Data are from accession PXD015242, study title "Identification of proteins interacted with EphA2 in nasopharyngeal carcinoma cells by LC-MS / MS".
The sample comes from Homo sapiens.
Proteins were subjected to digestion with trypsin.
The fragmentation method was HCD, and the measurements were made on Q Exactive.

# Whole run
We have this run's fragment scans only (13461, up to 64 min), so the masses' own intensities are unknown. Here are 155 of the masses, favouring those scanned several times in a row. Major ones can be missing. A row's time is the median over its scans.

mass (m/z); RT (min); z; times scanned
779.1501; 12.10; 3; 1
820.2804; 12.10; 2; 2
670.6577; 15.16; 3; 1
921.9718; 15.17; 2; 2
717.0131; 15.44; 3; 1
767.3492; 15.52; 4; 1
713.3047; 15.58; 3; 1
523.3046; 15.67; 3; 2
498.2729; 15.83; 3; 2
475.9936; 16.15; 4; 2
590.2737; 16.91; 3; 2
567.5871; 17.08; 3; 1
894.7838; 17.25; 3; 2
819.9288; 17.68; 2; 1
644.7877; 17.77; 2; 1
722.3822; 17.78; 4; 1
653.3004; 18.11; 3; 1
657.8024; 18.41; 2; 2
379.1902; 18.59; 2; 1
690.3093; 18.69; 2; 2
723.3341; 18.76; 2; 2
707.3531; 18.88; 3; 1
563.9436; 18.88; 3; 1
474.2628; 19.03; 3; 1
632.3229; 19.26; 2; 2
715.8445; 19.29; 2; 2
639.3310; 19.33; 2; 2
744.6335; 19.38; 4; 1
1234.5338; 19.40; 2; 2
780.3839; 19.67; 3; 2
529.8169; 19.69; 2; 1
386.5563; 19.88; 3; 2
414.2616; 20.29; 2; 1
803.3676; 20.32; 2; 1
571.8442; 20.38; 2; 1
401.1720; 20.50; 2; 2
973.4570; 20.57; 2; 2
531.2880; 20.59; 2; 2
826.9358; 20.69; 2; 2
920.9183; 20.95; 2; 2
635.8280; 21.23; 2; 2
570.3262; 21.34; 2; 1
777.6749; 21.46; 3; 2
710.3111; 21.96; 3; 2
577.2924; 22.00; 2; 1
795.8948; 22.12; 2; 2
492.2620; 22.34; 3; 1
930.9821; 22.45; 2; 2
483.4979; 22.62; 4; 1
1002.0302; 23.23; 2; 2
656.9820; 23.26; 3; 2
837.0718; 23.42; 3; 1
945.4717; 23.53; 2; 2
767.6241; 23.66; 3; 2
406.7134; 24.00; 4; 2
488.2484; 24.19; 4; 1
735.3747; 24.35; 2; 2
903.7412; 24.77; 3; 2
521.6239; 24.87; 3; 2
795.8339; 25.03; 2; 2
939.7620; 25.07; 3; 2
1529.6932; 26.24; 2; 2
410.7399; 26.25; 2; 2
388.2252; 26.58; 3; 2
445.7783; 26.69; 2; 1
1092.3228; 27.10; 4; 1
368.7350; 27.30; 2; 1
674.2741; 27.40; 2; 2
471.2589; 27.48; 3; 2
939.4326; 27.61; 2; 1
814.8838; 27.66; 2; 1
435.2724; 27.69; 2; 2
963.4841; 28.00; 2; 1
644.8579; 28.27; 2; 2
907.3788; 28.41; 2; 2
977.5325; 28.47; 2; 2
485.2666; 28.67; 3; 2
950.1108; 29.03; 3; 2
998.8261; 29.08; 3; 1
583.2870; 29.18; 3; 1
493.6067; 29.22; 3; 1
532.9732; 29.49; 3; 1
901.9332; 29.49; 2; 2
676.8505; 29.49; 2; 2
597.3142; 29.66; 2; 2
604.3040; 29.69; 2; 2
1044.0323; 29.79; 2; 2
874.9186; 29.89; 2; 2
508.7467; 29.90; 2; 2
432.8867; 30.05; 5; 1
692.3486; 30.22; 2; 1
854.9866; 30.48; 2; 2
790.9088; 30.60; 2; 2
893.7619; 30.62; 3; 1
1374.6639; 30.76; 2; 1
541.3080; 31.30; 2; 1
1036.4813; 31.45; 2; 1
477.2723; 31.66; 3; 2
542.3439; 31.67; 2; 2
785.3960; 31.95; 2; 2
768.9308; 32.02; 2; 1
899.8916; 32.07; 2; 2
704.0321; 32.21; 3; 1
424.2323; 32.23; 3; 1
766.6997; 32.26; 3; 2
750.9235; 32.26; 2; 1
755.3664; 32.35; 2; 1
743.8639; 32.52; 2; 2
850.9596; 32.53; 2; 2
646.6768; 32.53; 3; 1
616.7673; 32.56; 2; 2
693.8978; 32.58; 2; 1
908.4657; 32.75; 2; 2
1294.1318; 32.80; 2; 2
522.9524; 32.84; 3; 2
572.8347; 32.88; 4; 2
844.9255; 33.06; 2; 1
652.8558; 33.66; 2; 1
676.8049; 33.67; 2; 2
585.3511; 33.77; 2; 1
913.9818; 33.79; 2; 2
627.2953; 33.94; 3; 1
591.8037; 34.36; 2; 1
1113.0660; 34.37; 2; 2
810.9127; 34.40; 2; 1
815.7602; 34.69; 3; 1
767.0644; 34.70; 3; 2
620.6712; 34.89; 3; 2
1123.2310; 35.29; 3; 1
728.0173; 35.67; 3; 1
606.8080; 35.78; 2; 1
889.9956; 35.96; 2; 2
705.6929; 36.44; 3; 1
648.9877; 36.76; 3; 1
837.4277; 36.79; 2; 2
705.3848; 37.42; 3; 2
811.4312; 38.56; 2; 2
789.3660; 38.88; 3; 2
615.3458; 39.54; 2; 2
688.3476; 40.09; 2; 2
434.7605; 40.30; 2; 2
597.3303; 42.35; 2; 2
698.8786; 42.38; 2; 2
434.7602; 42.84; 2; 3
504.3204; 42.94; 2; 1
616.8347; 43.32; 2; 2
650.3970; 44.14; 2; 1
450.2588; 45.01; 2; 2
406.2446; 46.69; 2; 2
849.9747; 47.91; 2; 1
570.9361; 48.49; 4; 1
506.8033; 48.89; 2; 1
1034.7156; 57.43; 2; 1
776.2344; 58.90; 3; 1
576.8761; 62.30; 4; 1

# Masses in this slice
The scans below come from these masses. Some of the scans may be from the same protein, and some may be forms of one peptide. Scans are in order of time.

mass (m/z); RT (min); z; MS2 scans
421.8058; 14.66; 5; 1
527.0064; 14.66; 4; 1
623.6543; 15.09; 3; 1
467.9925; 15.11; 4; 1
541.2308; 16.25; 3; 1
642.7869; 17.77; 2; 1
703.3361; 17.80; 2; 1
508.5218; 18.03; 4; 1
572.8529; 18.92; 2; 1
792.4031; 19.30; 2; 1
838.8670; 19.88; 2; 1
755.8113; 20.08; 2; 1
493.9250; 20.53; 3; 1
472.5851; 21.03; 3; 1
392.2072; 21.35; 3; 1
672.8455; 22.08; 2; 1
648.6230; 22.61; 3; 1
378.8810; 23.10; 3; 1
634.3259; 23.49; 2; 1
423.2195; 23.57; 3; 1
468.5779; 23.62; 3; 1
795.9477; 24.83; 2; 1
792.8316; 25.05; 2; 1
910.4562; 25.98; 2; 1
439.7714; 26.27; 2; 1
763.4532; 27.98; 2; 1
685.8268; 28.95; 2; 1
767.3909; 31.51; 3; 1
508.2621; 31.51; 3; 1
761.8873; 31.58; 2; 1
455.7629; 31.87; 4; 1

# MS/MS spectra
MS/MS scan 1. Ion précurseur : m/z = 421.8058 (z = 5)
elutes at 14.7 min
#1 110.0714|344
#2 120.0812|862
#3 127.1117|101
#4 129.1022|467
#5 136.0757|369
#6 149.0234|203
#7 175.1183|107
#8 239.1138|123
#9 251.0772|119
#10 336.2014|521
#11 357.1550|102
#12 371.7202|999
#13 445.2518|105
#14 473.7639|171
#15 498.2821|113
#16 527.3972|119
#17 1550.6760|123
What it could be:
- THHEM(+15.99)KEYSGFAGVSRPR (probable, 90%)
From: Bcl-2-associated transcription factor 1 (BCLAF1, Q9NYF8)
Marked peaks:
m/z 371.7202: y7 2+
m/z 120.0812: imm F
m/z 336.2014: y6 2+
m/z 136.0757: imm Y
m/z 110.0714: imm H
m/z 473.7639: y9 2+
m/z 239.1138: b2
m/z 498.2821: y4-NH3
m/z 175.1183: y1
m/z 445.2518: y8 2+

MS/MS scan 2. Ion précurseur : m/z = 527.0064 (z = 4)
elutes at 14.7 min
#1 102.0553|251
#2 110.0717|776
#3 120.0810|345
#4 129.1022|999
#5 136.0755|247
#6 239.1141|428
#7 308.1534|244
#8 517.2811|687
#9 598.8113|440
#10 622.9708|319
What it could be:
- THHEM(+15.99)KEYSGFAGVSRPR (uncertain, 60%)
From: Bcl-2-associated transcription factor 1 (BCLAF1, Q9NYF8), if the peptide is right
Marked peaks:
m/z 110.0717: imm H
m/z 517.2811: y10 2+
m/z 598.8113: y11 2+
m/z 239.1141: b2
m/z 120.0810: imm F
m/z 622.9708: y16 3+
m/z 102.0553: imm E
m/z 136.0755: imm Y

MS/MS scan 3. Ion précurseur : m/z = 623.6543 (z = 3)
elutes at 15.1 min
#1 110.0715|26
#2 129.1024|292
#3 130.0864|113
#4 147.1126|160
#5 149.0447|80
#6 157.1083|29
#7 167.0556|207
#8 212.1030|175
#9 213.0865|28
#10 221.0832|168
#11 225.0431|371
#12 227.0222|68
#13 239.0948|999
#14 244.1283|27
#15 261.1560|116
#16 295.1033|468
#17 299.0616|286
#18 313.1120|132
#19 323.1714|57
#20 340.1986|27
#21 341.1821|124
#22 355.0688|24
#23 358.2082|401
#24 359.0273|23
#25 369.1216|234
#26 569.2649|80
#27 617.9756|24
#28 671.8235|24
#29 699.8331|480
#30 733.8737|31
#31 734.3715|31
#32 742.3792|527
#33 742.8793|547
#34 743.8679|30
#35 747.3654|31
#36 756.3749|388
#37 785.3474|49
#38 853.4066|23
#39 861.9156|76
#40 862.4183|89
What it could be:
- RPAEDTDRETVAGIPNK (probable, 90%)
From: AT-rich interactive domain-containing protein 2 (ARID2, Q68CP9)
Marked peaks:
m/z 699.8331: b13 2+
m/z 358.2082: y3
m/z 756.3749: b14 2+
m/z 129.1024: y1-H2O
m/z 147.1126: y1
m/z 341.1821: y3-NH3
m/z 261.1560: y2
m/z 130.0864: y1-NH3
m/z 862.4183: b16 2+ isotope
m/z 569.2649: b5
m/z 861.9156: b16 2+
m/z 785.3474: b7
m/z 747.3654: b14-H2O 2+
m/z 244.1283: y2-NH3
m/z 340.1986: y3-H2O
m/z 617.9756: precursor-NH3 3+
m/z 853.4066: b16-NH3 2+

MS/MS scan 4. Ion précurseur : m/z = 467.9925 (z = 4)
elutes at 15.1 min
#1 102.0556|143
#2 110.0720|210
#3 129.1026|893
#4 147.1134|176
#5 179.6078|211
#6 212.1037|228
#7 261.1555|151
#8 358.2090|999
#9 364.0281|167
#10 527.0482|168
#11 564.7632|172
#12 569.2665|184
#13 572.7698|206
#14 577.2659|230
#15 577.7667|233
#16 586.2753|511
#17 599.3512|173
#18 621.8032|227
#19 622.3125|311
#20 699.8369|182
Same neutral mass as scan 3, at another charge and at about the same time. The peaks in common include scan 3's b5, b13 2+, y1, y2 and y3.
What it could be:
- RPAEDTDRETVAGIPNK (probable, 90%)
From: AT-rich interactive domain-containing protein 2 (ARID2, Q68CP9)
Marked peaks:
m/z 358.2090: y3
m/z 129.1026: y1-H2O
m/z 586.2753: b10 2+
m/z 577.7667: b10-H2O 2+ isotope
m/z 577.2659: b10-H2O 2+
m/z 212.1037: int(PN)
m/z 179.6078: y3 2+
m/z 569.2665: b5
m/z 699.8369: b13 2+
m/z 147.1134: y1
m/z 599.3512: y6
m/z 261.1555: y2
m/z 102.0556: imm E

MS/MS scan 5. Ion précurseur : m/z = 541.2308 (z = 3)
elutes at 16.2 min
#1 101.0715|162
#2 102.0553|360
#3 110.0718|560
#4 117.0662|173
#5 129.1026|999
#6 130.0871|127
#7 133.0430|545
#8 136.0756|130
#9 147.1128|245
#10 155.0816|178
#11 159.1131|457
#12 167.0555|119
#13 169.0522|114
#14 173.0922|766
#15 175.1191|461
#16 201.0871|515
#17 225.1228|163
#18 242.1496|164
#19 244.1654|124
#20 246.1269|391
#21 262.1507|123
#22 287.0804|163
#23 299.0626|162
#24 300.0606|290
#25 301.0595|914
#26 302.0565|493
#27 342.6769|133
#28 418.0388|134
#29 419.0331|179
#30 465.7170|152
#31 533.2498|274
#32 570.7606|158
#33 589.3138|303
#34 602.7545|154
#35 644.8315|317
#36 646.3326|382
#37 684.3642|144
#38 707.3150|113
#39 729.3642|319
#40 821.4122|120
What it could be:
- GSC(+57.02)LNC(+57.02)HM(+15.99)LTC(+57.02)PR (probable, 90%)
From: DNA-directed RNA polymerase I subunit RPA1 (POLR1A, O95602)
Marked peaks:
m/z 110.0718: imm H
m/z 133.0430: imm C(cam)
m/z 175.1191: y1
m/z 646.3326: y5
m/z 533.2498: y4
m/z 117.0662: a2
m/z 287.0804: b3-H2O
m/z 602.7545: y9 2+
m/z 465.7170: y7 2+

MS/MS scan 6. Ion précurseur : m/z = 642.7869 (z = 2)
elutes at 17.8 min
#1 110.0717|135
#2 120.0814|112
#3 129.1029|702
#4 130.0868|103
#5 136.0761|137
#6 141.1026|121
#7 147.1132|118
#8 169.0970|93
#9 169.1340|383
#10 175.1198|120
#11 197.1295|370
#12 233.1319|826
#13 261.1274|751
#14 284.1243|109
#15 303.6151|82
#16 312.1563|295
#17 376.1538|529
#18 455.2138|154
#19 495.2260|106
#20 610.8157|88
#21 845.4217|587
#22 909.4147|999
What it could be:
- M(+15.99)LDPGLM(+15.99)TC(+57.02)SK (probable, 90%)
From: CCAAT/enhancer-binding protein zeta (CEBPZ, Q03701)
Marked peaks:
m/z 909.4147: y8
m/z 233.1319: a2
m/z 261.1274: b2
m/z 129.1029: y1-H2O
m/z 845.4217: y8-CH4SO
m/z 376.1538: b3
m/z 197.1295: b2-CH4SO
m/z 312.1563: b3-CH4SO
m/z 455.2138: y8 2+
m/z 147.1132: y1
m/z 495.2260: y4
m/z 130.0868: y1-NH3

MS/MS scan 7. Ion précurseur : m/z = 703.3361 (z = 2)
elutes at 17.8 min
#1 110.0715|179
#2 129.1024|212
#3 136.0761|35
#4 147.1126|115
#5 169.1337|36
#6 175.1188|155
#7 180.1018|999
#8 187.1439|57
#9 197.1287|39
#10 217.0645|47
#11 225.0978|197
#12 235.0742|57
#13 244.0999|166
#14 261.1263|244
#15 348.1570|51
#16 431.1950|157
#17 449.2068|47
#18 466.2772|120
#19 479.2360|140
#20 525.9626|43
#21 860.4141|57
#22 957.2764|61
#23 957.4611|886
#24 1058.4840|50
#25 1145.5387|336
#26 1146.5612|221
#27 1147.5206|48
What it could be:
- IM(+15.99)STPGGEEAIER (probable, 90%)
From: Isoform 3 of Kinesin-like protein KIF1B (KIF1B, O60333-3) (or a close relative)
Marked peaks:
m/z 957.4611: y9
m/z 1145.5387: y11
m/z 261.1263: b2
m/z 431.1950: b4-H2O
m/z 175.1188: y1
m/z 479.2360: y9 2+
m/z 235.0742: int(M(+15.99)S)
m/z 860.4141: y8
m/z 348.1570: b3
m/z 217.0645: int(M(+15.99)S-H2O)
m/z 449.2068: b4
m/z 197.1287: b2-CH4SO

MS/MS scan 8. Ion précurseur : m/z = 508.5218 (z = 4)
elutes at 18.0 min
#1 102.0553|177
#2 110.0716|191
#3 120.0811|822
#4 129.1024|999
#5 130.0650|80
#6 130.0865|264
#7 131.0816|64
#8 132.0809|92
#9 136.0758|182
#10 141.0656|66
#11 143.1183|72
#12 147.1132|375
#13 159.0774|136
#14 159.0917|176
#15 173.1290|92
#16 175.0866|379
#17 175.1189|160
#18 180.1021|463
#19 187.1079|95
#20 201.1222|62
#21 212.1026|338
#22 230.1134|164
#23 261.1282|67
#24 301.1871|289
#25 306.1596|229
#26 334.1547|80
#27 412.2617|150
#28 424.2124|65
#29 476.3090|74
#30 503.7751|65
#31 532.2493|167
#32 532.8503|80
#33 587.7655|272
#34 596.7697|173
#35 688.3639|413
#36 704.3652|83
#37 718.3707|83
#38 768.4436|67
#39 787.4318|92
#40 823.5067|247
What it could be:
- LM(+15.99)EDM(+15.99)DTVIKPRPQVVK (probable, 90%)
From: Calmodulin-regulated spectrin-associated protein 2 (CAMSAP2, Q08AD1)
Marked peaks:
m/z 129.1024: y1-H2O
m/z 147.1132: y1
m/z 130.0865: y1-NH3
m/z 102.0553: imm E
m/z 412.2617: y7 2+
m/z 173.1290: y3 2+
m/z 532.8503: y9 2+
m/z 476.3090: y8 2+
m/z 261.1282: b2

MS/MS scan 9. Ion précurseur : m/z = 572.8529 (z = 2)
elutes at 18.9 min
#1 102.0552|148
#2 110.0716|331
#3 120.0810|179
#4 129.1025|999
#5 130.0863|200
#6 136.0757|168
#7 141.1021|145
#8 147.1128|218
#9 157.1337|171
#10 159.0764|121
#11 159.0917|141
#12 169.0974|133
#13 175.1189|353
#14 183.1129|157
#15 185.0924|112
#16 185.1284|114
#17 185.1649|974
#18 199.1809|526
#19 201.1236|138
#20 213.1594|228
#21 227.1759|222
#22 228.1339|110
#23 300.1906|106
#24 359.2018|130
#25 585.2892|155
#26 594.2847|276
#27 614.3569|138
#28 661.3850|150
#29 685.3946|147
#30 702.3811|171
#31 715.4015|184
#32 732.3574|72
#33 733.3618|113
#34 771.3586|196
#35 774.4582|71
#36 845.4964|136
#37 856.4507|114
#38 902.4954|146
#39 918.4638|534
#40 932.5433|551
What it could be:
- VISALAEVSKK (secure, 99%)
From: Isoform 3 of Kinesin-like protein KIF1B (KIF1B, O60333-3) (or a close relative)
Marked peaks:
m/z 129.1025: y1-H2O
m/z 185.1649: a2
m/z 932.5433: y9
m/z 213.1594: b2
m/z 147.1128: y1
m/z 130.0863: y1-NH3
m/z 661.3850: y6
m/z 102.0552: imm E
m/z 845.4964: y8
m/z 300.1906: b3
m/z 774.4582: y7

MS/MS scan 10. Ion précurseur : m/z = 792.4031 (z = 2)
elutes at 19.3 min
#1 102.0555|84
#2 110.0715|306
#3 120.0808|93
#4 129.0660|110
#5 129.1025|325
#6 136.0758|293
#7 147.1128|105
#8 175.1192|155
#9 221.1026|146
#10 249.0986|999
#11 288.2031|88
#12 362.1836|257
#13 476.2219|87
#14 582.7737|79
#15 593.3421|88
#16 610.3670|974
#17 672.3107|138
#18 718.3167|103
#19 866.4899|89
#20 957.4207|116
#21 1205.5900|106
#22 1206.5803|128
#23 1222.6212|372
What it could be:
- (-17.03)-QHINNQQQPPQLR (probable, 90%)
From: Isoform 3 of Kinesin-like protein KIF1B (KIF1B, O60333-3)
Marked peaks:
m/z 249.0986: b2
m/z 610.3670: y5
m/z 1222.6212: y10
m/z 110.0715: imm H
m/z 362.1836: b3
m/z 175.1192: y1
m/z 221.1026: a2
m/z 957.4207: b8-NH3
m/z 1205.5900: y10-NH3
m/z 718.3167: b6
m/z 866.4899: y7
m/z 593.3421: y5-NH3
m/z 288.2031: y2
m/z 476.2219: b4

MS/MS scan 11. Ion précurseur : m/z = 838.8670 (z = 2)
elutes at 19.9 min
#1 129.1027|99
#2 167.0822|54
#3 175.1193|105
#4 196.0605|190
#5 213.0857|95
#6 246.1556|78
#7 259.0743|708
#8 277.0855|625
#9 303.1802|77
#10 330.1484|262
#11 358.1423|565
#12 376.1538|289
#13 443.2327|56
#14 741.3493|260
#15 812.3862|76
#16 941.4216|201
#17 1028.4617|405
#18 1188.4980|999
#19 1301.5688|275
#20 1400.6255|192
What it could be:
- EM(+15.99)VIC(+57.02)SEASSTYQR (secure, 99%)
From: Transcriptional repressor NF-X1 (NFX1, Q12986)
Marked peaks:
m/z 1188.4980: y10
m/z 259.0743: b2-H2O
m/z 277.0855: b2
m/z 358.1423: b3-H2O
m/z 1028.4617: y9
m/z 376.1538: b3
m/z 1301.5688: y11
m/z 741.3493: y6
m/z 941.4216: y8
m/z 1400.6255: y12
m/z 175.1193: y1
m/z 213.0857: b2-CH4SO
m/z 303.1802: y2
m/z 812.3862: y7

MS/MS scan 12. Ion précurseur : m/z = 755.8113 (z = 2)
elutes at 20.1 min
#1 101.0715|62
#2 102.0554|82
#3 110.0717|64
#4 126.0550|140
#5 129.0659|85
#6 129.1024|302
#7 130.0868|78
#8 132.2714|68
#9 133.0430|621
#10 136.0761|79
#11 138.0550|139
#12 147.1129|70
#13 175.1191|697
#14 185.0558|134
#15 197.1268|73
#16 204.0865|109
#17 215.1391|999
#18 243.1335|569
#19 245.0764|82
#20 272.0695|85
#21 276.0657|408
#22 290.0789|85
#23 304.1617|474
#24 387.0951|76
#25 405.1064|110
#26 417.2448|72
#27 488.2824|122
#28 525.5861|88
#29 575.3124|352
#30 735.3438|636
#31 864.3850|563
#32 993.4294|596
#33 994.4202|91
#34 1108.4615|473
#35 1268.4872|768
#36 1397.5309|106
What it could be:
- LEC(+57.02)DEEC(+57.02)SALER (secure, 99%)
From: Transcriptional repressor NF-X1 (NFX1, Q12986)
Marked peaks:
m/z 215.1391: a2
m/z 1268.4872: y10
m/z 175.1191: y1
m/z 735.3438: y6
m/z 133.0430: imm C(cam)
m/z 993.4294: y8
m/z 243.1335: b2
m/z 864.3850: y7
m/z 304.1617: y2
m/z 1108.4615: y9
m/z 276.0657: int(C(+57.02)D)
m/z 575.3124: y5
m/z 488.2824: y4
m/z 405.1064: int(EC(+57.02)D)
m/z 1397.5309: y11
m/z 272.0695: int(EC(+57.02)-H2O)
m/z 290.0789: int(EC(+57.02))
m/z 102.0554: imm E
m/z 245.0764: int(DE)
m/z 387.0951: int(EC(+57.02)D-H2O)
m/z 417.2448: y3

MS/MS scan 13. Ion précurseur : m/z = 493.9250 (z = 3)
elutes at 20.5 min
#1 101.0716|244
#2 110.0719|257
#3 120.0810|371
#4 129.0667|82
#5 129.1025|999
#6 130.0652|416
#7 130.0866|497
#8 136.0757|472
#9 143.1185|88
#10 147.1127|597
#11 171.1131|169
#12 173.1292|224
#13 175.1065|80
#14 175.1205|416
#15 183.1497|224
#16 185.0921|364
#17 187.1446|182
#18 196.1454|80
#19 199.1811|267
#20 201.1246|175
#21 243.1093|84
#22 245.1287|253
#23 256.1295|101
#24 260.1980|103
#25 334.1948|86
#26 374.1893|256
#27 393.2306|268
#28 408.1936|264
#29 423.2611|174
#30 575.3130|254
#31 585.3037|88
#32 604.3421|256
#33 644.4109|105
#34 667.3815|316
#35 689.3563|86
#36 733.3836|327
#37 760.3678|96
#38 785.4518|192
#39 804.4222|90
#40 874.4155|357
What it could be:
- KQEQANNPFYIK (probable, 90%)
From: AP-3 complex subunit delta-1 (AP3D1, O14617)
Marked peaks:
m/z 129.1025: y1-H2O
m/z 147.1127: y1
m/z 130.0866: y1-NH3
m/z 136.0757: imm Y
m/z 120.0810: b2-H2O 2+
m/z 185.0921: b3-NH3 2+
m/z 667.3815: y5
m/z 408.1936: int(PFY)
m/z 101.0716: imm Q
m/z 423.2611: y3
m/z 260.1980: y2
m/z 585.3037: b5
m/z 334.1948: y5 2+

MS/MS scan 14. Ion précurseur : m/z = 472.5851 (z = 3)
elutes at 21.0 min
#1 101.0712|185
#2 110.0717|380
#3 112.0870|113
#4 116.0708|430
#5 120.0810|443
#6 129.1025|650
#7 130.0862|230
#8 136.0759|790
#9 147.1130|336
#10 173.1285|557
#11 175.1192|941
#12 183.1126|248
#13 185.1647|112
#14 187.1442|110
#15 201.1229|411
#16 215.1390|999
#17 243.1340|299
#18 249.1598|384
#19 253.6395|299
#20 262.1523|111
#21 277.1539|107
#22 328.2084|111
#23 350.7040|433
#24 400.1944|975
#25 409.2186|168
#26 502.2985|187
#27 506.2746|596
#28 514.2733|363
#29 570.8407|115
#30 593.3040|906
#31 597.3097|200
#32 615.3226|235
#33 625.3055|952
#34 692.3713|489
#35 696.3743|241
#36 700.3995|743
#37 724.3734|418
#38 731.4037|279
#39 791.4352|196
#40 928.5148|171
What it could be:
- RQDPQVVSPFSR (secure, 99%)
From: Transcriptional repressor NF-X1 (NFX1, Q12986)
Marked peaks:
m/z 400.1944: b3
m/z 625.3055: b5
m/z 175.1192: y1
m/z 593.3040: y5
m/z 506.2746: y4
m/z 692.3713: y6
m/z 120.0810: imm F
m/z 724.3734: b6
m/z 253.6395: y4 2+
m/z 696.3743: a6
m/z 597.3097: a5
m/z 791.4352: y7
m/z 101.0712: imm Q
m/z 409.2186: y3
m/z 112.0870: imm R-NH3
m/z 262.1523: y2

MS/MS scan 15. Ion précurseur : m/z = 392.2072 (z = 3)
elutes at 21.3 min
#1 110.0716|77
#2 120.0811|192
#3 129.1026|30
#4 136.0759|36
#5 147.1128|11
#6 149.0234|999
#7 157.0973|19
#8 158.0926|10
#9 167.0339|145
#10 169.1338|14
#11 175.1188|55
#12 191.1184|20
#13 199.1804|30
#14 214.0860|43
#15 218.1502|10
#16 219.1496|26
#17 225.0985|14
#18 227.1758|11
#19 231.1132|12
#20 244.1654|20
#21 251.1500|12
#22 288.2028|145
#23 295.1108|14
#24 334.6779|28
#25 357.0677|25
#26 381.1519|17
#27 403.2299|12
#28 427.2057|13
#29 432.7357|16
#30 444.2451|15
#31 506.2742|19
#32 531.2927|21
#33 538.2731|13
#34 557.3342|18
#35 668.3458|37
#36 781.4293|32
What it could be:
- VFM(+15.99)LHQDLR (secure, 99%)
From: Histone-lysine N-methyltransferase EHMT2 (EHMT2, Q96KQ7)
Marked peaks:
m/z 120.0811: imm F
m/z 288.2028: y2
m/z 110.0716: imm H
m/z 175.1188: y1
m/z 668.3458: y5
m/z 781.4293: y6
m/z 334.6779: y5 2+
m/z 219.1496: a2
m/z 531.2927: y4
m/z 506.2742: y8-CH4SO 2+
m/z 381.1519: int(HQD)
m/z 538.2731: y8 2+
m/z 403.2299: y3
m/z 158.0926: y1-NH3

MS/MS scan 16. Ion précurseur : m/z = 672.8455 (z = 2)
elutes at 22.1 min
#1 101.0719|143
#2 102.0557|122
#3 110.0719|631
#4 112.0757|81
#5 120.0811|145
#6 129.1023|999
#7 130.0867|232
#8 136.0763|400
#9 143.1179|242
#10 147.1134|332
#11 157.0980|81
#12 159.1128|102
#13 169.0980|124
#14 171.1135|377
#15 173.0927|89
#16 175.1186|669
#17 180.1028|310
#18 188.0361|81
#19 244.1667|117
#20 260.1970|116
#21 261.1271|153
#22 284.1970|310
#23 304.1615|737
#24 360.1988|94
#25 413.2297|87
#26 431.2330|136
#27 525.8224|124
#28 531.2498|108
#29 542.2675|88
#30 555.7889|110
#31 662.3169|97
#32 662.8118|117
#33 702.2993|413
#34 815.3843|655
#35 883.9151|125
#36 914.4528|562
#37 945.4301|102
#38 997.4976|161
What it could be:
- VALM(+15.99)VLC(+57.02)ETHR (secure, 99%)
From: Histone-lysine N-methyltransferase EHMT2 (EHMT2, Q96KQ7)
Marked peaks:
m/z 175.1186: y1
m/z 815.3843: y6
m/z 110.0719: imm H
m/z 914.4528: y7
m/z 702.2993: y5
m/z 171.1135: b2
m/z 284.1970: b3
m/z 143.1179: a2
m/z 261.1271: int(LM(+15.99))
m/z 431.2330: b4
m/z 102.0557: imm E
m/z 531.2498: y8 2+
m/z 360.1988: int(LM(+15.99)V)
m/z 542.2675: y4
m/z 413.2297: y3

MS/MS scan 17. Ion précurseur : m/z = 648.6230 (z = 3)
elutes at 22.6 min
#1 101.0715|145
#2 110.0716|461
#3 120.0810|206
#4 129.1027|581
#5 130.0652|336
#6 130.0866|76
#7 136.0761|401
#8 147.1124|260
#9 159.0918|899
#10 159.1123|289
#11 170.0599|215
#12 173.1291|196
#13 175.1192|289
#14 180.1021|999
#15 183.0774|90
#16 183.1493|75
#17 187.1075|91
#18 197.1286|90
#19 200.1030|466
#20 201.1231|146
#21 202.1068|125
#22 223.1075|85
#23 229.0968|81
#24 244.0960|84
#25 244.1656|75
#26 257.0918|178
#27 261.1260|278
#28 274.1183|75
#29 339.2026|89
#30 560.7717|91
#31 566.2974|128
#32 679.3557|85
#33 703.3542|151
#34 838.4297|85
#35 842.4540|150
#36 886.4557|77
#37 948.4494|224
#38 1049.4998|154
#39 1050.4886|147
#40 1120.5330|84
What it could be:
- WSSYGNEATSSAHYVER (probable, 90%)
From: Roquin-2 (RC3H2, Q9HBD1)
Marked peaks:
m/z 159.0918: imm W
m/z 110.0716: imm H
m/z 136.0761: imm Y
m/z 175.1192: y1
m/z 948.4494: y8
m/z 1049.4998: y9
m/z 703.3542: y5
m/z 566.2974: y4
m/z 560.7717: y10 2+
m/z 1120.5330: y10
m/z 274.1183: b2

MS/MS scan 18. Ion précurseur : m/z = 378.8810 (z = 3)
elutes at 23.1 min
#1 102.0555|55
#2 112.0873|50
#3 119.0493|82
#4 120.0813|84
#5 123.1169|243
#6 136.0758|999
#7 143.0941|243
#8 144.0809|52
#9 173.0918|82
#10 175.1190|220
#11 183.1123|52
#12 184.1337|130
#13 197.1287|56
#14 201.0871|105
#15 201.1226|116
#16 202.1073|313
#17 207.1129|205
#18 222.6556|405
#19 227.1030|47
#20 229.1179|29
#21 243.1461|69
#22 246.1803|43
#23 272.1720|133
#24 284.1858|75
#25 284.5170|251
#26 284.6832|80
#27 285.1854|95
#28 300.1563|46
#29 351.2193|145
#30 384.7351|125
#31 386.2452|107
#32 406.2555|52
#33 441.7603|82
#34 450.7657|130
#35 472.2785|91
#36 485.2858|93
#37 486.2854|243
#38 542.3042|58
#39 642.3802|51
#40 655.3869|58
What it could be:
- YAEVLDLRR (secure, 99%)
From: DNA-directed RNA polymerase I subunit RPA1 (POLR1A, O95602)
Marked peaks:
m/z 136.0758: imm Y
m/z 222.6556: y3 2+
m/z 486.2854: y8 2+
m/z 175.1190: y1
m/z 207.1129: a2
m/z 450.7657: y7 2+
m/z 201.1226: int(EV-CO)
m/z 386.2452: y6 2+
m/z 201.0871: int(AE)
m/z 173.0918: int(AE-CO)
m/z 441.7603: y7-H2O 2+
m/z 542.3042: y4-NH3
m/z 655.3869: y5-NH3
m/z 102.0555: imm E
m/z 112.0873: imm R-NH3
m/z 300.1563: int(AEV)
m/z 229.1179: int(EV)

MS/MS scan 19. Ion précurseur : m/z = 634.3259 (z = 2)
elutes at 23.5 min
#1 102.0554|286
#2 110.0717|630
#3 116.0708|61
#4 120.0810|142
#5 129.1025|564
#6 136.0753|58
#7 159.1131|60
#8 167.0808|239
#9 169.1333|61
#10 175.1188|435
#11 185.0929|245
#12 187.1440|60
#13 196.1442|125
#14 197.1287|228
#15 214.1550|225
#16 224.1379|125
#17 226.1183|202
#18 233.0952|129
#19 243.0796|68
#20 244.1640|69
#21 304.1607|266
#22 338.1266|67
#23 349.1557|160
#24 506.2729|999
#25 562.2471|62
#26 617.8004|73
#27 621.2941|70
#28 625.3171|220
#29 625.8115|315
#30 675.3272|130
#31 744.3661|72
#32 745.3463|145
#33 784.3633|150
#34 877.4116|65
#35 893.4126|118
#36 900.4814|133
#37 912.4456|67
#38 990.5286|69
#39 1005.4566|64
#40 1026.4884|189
What it could be:
- QLNKYDPFSR (secure, 99%)
From: CCAAT/enhancer-binding protein zeta (CEBPZ, Q03701)
Marked peaks:
m/z 506.2729: y4
m/z 175.1188: y1
m/z 625.8115: precursor-NH3 2+
m/z 214.1550: a2
m/z 625.3171: precursor-H2O 2+
m/z 1026.4884: y8
m/z 784.3633: y6
m/z 745.3463: b6-NH3
m/z 120.0810: imm F
m/z 224.1379: b2-H2O
m/z 744.3661: b6-H2O
m/z 621.2941: y5
m/z 912.4456: y7
m/z 136.0753: imm Y

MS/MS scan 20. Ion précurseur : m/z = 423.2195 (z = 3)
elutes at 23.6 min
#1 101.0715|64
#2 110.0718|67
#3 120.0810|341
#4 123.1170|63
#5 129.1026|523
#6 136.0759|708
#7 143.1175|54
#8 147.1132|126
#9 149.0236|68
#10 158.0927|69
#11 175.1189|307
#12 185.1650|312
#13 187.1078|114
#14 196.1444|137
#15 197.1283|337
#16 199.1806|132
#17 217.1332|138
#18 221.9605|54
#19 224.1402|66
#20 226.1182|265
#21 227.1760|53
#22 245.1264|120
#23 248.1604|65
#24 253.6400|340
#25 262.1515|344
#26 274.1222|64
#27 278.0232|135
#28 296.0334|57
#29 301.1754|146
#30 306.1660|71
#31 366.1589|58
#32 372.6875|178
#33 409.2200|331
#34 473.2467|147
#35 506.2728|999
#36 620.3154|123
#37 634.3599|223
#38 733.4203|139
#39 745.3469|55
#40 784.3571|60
The same neutral mass as scan 19, at another charge and at about the same time. The peaks in common include scan 19's y1, y4 and y6.
What it could be:
- QLNKYDPFSR (secure, 99%)
From: CCAAT/enhancer-binding protein zeta (CEBPZ, Q03701)
Marked peaks:
m/z 506.2728: y4
m/z 136.0759: imm Y
m/z 262.1515: y2
m/z 120.0810: imm F
m/z 253.6400: y4 2+
m/z 409.2200: y3
m/z 175.1189: y1
m/z 372.6875: b6-H2O 2+
m/z 245.1264: y2-NH3
m/z 158.0927: y1-NH3
m/z 224.1402: b2-H2O
m/z 101.0715: a1
m/z 784.3571: y6
m/z 745.3469: b6-NH3

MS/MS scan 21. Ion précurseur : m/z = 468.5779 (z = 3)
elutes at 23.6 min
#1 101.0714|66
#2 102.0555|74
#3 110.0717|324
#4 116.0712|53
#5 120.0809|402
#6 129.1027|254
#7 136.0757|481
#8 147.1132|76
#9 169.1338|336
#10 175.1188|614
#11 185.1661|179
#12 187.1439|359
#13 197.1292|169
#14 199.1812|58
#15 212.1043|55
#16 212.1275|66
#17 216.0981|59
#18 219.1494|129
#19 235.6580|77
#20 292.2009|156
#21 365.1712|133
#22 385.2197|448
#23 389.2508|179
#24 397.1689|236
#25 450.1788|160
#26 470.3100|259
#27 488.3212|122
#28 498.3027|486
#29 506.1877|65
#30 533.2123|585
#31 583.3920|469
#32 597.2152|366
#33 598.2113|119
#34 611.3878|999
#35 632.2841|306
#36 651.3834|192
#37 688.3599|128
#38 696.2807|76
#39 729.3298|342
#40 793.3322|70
What it could be:
- IRDLLPVM(+15.99)C(+57.02)DR (secure, 99%)
From: Ubiquitin carboxyl-terminal hydrolase 7 (USP7, Q93009)
Marked peaks:
m/z 611.3878: b5
m/z 175.1188: y1
m/z 533.2123: y4-CH4SO
m/z 498.3027: b4
m/z 583.3920: a5
m/z 385.2197: b3
m/z 597.2152: y4
m/z 729.3298: y6-CH4SO
m/z 632.2841: y5-CH4SO
m/z 470.3100: a4
m/z 397.1689: y6 2+
m/z 450.1788: y3
m/z 365.1712: y6-CH4SO 2+
m/z 696.2807: y5
m/z 793.3322: y6

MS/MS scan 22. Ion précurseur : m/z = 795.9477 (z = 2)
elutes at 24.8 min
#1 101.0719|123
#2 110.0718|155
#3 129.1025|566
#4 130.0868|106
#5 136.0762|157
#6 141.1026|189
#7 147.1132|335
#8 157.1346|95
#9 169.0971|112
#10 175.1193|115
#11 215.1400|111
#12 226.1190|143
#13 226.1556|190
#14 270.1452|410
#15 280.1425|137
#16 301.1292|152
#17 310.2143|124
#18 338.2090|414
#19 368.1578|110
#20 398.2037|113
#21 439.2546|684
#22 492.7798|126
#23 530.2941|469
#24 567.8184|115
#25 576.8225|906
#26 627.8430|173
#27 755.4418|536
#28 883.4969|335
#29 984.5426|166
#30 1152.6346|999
What it could be:
- (-17.03)-QLLTPATGAPKPQGTK (probable, 90%)
From: DNA-directed RNA polymerase I subunit RPA1 (POLR1A, O95602)
Marked peaks:
m/z 1152.6346: y12
m/z 576.8225: y12 2+
m/z 439.2546: b4
m/z 129.1025: y1-H2O
m/z 755.4418: y7
m/z 530.2941: y5
m/z 338.2090: b3
m/z 270.1452: int(TPA)
m/z 147.1132: y1
m/z 883.4969: y9
m/z 226.1556: int(PK)
m/z 141.1026: int(PA-CO)
m/z 984.5426: y10
m/z 226.1190: int(PQ)
m/z 492.7798: y10 2+
m/z 310.2143: a3
m/z 101.0719: imm Q
m/z 567.8184: y12-H2O 2+
m/z 398.2037: int(PATGA)
m/z 169.0971: int(PA)
m/z 215.1400: int(LT)
m/z 130.0868: y1-NH3

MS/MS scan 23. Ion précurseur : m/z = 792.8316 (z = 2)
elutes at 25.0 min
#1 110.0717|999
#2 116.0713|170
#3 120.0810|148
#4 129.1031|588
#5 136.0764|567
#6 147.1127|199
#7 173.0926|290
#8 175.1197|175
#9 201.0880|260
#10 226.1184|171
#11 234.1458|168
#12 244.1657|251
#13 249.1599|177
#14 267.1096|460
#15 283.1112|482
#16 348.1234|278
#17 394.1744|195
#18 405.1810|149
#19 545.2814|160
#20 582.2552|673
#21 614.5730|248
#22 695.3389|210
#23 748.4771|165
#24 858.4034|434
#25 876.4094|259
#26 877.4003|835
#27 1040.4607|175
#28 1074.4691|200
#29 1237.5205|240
What it could be:
- AEM(+15.99)YSEYLSTC(+57.02)SK (secure, 99%)
From: AT-rich interactive domain-containing protein 2 (ARID2, Q68CP9)
Marked peaks:
m/z 582.2552: y5
m/z 129.1031: y1-H2O
m/z 136.0764: imm Y
m/z 858.4034: y7
m/z 173.0926: a2
m/z 348.1234: b3
m/z 201.0880: b2
m/z 1237.5205: y10
m/z 695.3389: y6
m/z 1074.4691: y9
m/z 147.1127: y1
m/z 394.1744: y3
m/z 234.1458: y2

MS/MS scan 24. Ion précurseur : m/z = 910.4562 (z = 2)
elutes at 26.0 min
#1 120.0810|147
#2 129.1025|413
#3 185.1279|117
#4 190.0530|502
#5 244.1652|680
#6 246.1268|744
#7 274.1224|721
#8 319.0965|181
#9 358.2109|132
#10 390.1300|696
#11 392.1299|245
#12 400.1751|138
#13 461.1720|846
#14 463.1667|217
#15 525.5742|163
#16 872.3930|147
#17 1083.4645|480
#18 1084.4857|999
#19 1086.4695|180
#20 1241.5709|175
What it could be:
- C(+57.02)IIQM(+15.99)QGNSTSIINPK (uncertain, 60%)
From: Isoform 3 of Kinesin-like protein KIF1B (KIF1B, O60333-3) (or a close relative), if the peptide is right
Marked peaks:
m/z 246.1268: a2
m/z 274.1224: b2
m/z 244.1652: y2
m/z 129.1025: y1-H2O
m/z 358.2109: y3

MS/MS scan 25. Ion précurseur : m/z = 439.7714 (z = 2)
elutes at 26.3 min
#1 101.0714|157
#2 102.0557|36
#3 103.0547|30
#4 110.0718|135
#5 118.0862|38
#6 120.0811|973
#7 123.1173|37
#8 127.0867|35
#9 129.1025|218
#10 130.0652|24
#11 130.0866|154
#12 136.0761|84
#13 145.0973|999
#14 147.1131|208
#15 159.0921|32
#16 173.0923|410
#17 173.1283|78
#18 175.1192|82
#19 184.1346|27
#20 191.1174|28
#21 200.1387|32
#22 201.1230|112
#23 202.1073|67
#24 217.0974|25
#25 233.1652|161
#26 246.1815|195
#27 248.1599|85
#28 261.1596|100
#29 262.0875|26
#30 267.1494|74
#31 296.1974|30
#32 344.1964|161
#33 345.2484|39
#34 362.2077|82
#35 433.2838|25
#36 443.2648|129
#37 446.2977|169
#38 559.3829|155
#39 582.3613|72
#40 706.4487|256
What it could be:
- TAFLTVVK (secure, 99%)
From: Calmodulin-regulated spectrin-associated protein 2 (CAMSAP2, Q08AD1)
Marked peaks:
m/z 145.0973: a2
m/z 120.0811: imm F
m/z 173.0923: b2
m/z 706.4487: y6
m/z 129.1025: y1-H2O
m/z 147.1131: y1
m/z 246.1815: y2
m/z 446.2977: y4
m/z 233.1652: int(FL-CO)
m/z 344.1964: int(FLT-H2O)
m/z 559.3829: y5
m/z 130.0866: y1-NH3
m/z 201.1230: int(TV)
m/z 261.1596: int(FL)
m/z 362.2077: int(FLT)
m/z 173.1283: int(TV-CO)
m/z 345.2484: y3

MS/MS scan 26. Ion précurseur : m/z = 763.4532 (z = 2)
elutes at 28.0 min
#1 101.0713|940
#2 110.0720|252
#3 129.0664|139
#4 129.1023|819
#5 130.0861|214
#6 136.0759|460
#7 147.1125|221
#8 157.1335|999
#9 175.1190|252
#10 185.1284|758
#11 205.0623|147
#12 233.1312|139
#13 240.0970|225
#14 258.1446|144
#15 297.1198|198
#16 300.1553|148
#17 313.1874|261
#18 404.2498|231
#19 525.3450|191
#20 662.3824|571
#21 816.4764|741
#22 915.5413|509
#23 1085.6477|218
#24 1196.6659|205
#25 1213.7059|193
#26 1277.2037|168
What it could be:
- ALQQGLVGLELKEK (secure, 99%)
From: Epiplakin (EPPK1, P58107)
Marked peaks:
m/z 157.1335: a2
m/z 101.0713: imm Q
m/z 129.1023: y1-H2O
m/z 185.1284: b2
m/z 816.4764: y7
m/z 662.3824: y12-H2O 2+
m/z 915.5413: y8
m/z 313.1874: b3
m/z 404.2498: y3
m/z 147.1125: y1
m/z 1085.6477: y10
m/z 130.0861: y1-NH3
m/z 1196.6659: y11-NH3
m/z 1213.7059: y11
m/z 300.1553: int(GLE)
m/z 258.1446: y2-H2O

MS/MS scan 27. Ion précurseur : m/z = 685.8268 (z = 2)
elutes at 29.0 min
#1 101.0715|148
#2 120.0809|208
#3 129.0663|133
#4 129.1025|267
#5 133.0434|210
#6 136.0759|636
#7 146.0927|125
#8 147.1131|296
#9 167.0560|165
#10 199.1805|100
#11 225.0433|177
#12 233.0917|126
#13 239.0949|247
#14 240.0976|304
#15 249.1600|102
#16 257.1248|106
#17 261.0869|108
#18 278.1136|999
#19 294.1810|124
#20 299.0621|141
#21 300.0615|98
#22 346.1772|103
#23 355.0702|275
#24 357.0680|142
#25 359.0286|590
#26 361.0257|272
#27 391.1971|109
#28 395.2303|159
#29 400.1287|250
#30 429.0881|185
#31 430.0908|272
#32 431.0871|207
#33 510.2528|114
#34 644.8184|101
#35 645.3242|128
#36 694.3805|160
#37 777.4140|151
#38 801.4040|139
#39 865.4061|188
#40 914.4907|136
What it could be:
- QQC(+57.02)LM(+15.99)ALDTFK (secure, 99%)
From: CCAAT/enhancer-binding protein zeta (CEBPZ, Q03701)
Marked peaks:
m/z 240.0976: b2-NH3
m/z 147.1131: y1
m/z 129.1025: y1-H2O
m/z 400.1287: b3-NH3
m/z 133.0434: imm C(cam)
m/z 120.0809: imm F
m/z 694.3805: y6
m/z 395.2303: y3
m/z 777.4140: y7-CH4SO
m/z 101.0715: a1
m/z 294.1810: y2
m/z 510.2528: y4
m/z 257.1248: b2

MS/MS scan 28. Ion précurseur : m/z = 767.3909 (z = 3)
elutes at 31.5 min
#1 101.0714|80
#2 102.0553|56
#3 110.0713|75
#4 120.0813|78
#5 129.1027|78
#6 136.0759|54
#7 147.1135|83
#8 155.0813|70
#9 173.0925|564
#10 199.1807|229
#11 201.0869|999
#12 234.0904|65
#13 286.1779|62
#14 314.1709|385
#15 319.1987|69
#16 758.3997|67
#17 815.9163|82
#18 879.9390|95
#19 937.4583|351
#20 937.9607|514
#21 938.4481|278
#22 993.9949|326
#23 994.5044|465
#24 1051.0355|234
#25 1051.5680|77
What it could be:
- AEIIDQDLYERLEHGQATAK (probable, 90%)
From: Epiplakin (EPPK1, P58107)
Marked peaks:
m/z 201.0869: b2
m/z 173.0925: a2
m/z 937.9607: y16 2+ isotope
m/z 994.5044: y17 2+ isotope
m/z 314.1709: b3
m/z 937.4583: y16 2+
m/z 993.9949: y17 2+
m/z 879.9390: y15 2+
m/z 147.1135: y1
m/z 815.9163: y14 2+
m/z 101.0714: imm Q
m/z 129.1027: y1-H2O
m/z 110.0713: imm H
m/z 319.1987: y3
m/z 758.3997: y13 2+
m/z 286.1779: a3
m/z 102.0553: imm E
m/z 136.0759: imm Y

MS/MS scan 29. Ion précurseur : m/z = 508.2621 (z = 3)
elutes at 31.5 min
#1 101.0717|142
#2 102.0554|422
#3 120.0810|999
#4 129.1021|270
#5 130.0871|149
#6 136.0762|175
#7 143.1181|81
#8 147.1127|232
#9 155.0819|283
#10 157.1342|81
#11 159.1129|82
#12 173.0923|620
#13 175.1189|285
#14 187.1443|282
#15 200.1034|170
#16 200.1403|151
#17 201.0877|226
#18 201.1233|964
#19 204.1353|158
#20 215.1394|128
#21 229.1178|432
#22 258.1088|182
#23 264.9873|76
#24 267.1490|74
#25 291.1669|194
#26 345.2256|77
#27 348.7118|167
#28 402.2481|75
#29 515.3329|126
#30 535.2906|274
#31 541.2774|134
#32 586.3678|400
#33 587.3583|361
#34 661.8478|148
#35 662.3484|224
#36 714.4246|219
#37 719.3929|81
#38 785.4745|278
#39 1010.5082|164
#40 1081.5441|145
What it could be:
- AEGAIAGFRDPFSGK (secure, 99%)
From: Epiplakin (EPPK1, P58107)
Marked peaks:
m/z 120.0810: imm F
m/z 173.0923: a2
m/z 102.0554: imm E
m/z 535.2906: y5
m/z 129.1021: y1-H2O
m/z 147.1127: y1
m/z 201.0877: b2
m/z 662.3484: y13 2+ isotope
m/z 291.1669: y3
m/z 258.1088: b3
m/z 1010.5082: y9
m/z 204.1353: y2
m/z 130.0871: y1-NH3
m/z 661.8478: y13 2+
m/z 1081.5441: y10
m/z 541.2774: y10 2+
Likely interfering peptide: DLAQALINR, 2+, precursor 507.29. Ions: y1 175.1189, b2 229.1178, y3 402.2481, y4 515.3329, y5 586.3678, y6 714.4246

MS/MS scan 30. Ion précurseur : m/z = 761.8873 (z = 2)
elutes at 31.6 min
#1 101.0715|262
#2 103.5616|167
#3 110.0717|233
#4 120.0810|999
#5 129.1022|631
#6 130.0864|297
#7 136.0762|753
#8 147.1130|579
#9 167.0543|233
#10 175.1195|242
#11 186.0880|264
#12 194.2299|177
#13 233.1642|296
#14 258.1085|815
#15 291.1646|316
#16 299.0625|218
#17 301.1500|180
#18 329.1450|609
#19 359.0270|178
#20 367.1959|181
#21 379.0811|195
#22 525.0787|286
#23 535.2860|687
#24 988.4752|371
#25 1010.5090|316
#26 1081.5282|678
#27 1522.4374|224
The same neutral mass as scan 29, at another charge and at about the same time. Shared peaks include that scan's b3, y1, y3, y5, y9 and y10.
What it could be:
- AEGAIAGFRDPFSGK (secure, 99%)
From: Epiplakin (EPPK1, P58107)
Marked peaks:
m/z 120.0810: imm F
m/z 258.1085: b3
m/z 535.2860: y5
m/z 1081.5282: y10
m/z 129.1022: y1-H2O
m/z 329.1450: b4
m/z 147.1130: y1
m/z 988.4752: b10
m/z 291.1646: y3
m/z 1010.5090: y9
m/z 130.0864: y1-NH3
m/z 301.1500: a4

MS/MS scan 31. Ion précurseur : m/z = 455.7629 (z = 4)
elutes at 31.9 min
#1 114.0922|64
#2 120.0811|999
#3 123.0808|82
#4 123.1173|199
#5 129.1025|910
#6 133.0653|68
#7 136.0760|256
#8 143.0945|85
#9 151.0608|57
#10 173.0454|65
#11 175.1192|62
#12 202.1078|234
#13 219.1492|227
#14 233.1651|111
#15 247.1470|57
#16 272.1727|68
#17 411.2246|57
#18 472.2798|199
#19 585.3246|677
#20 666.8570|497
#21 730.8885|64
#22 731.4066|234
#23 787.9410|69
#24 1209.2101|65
What it could be:
- VFLKYPESLRPAFPR (probable, 90%)
From: AP-3 complex subunit delta-1 (AP3D1, O14617)
Marked peaks:
m/z 120.0811: imm F
m/z 585.3246: y10 2+
m/z 666.8570: y11 2+
m/z 136.0760: imm Y
m/z 731.4066: b6-NH3
m/z 219.1492: a2
m/z 472.2798: y8 2+
m/z 272.1727: y2
m/z 175.1192: y1
m/z 247.1470: b2

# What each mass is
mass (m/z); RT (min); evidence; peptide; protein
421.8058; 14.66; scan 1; THHEM(+15.99)KEYSGFAGVSRPR; BCLAF1
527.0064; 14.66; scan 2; THHEM(+15.99)KEYSGFAGVSRPR (uncertain); BCLAF1, if the peptide is right
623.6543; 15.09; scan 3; RPAEDTDRETVAGIPNK; ARID2
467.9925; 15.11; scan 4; RPAEDTDRETVAGIPNK; ARID2
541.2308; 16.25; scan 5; GSC(+57.02)LNC(+57.02)HM(+15.99)LTC(+57.02)PR; POLR1A
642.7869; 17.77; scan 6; M(+15.99)LDPGLM(+15.99)TC(+57.02)SK; CEBPZ
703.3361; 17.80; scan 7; IM(+15.99)STPGGEEAIER; KIF1B (or a close relative)
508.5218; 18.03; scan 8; LM(+15.99)EDM(+15.99)DTVIKPRPQVVK; CAMSAP2
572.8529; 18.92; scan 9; VISALAEVSKK; KIF1B (or a close relative)
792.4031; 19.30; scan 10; (-17.03)-QHINNQQQPPQLR; KIF1B
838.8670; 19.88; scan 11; EM(+15.99)VIC(+57.02)SEASSTYQR; NFX1
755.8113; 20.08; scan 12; LEC(+57.02)DEEC(+57.02)SALER; NFX1
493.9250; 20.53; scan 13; KQEQANNPFYIK; AP3D1
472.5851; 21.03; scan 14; RQDPQVVSPFSR; NFX1
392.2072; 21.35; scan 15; VFM(+15.99)LHQDLR; EHMT2
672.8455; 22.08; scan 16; VALM(+15.99)VLC(+57.02)ETHR; EHMT2
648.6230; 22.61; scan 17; WSSYGNEATSSAHYVER; RC3H2
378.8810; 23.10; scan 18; YAEVLDLRR; POLR1A
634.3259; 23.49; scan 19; QLNKYDPFSR; CEBPZ
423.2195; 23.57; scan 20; QLNKYDPFSR; CEBPZ
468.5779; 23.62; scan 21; IRDLLPVM(+15.99)C(+57.02)DR; USP7
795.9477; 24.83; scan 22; (-17.03)-QLLTPATGAPKPQGTK; POLR1A
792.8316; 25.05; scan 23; AEM(+15.99)YSEYLSTC(+57.02)SK; ARID2
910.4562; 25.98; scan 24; C(+57.02)IIQM(+15.99)QGNSTSIINPK (uncertain); KIF1B (or a close relative), if the peptide is right
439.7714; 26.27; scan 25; TAFLTVVK; CAMSAP2
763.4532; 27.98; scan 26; ALQQGLVGLELKEK; EPPK1
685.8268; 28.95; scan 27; QQC(+57.02)LM(+15.99)ALDTFK; CEBPZ
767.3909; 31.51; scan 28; AEIIDQDLYERLEHGQATAK; EPPK1
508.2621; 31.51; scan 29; AEGAIAGFRDPFSGK; EPPK1
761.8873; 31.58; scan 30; AEGAIAGFRDPFSGK; EPPK1
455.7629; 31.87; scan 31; VFLKYPESLRPAFPR; AP3D1

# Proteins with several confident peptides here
- Scans 3, 4 and 23: 2 peptides of AT-rich interactive domain-containing protein 2 (ARID2, Q68CP9). These scans cover residues 543-555 and 1517-1533 of its 1835 residues.
- Scans 5, 18 and 22: 3 peptides of DNA-directed RNA polymerase I subunit RPA1 (POLR1A, O95602). These scans cover residues 102-114, 521-536 and 1591-1599 of its 1720 residues.
- Scans 6, 19, 20 and 27: 3 peptides of CCAAT/enhancer-binding protein zeta (CEBPZ, Q03701). These scans cover residues 280-290, 552-562 and 692-701 of its 1054 residues.
- Scans 7, 9 and 10: 3 peptides of Isoform 3 of Kinesin-like protein KIF1B (KIF1B, O60333-3). These scans cover residues 281-291, 418-430 and 1036-1048 of its 1153 residues. 2 of the peptides could also come from a close relative. Scan 24 may belong here too.
- Scans 8 and 25: 2 peptides of Calmodulin-regulated spectrin-associated protein 2 (CAMSAP2, Q08AD1). These scans cover residues 796-803 and 1244-1260 of its 1489 residues.
- Scans 11, 12 and 14: 3 peptides of Transcriptional repressor NF-X1 (NFX1, Q12986). These scans cover residues 319-330, 897-910 and 945-956 of its 1120 residues.
- Scans 13 and 31: 2 peptides of AP-3 complex subunit delta-1 (AP3D1, O14617). These scans cover residues 173-187 and 673-684 of its 1153 residues.
- Scans 15 and 16: 2 peptides of Histone-lysine N-methyltransferase EHMT2 (EHMT2, Q96KQ7). These scans cover residues 475-485 and 1124-1132 of its 1210 residues.
- Scans 26, 28, 29 and 30: 3 peptides of Epiplakin (EPPK1, P58107). These scans cover residues 98-111, 575-594 and 1004-1018 of its 5088 residues.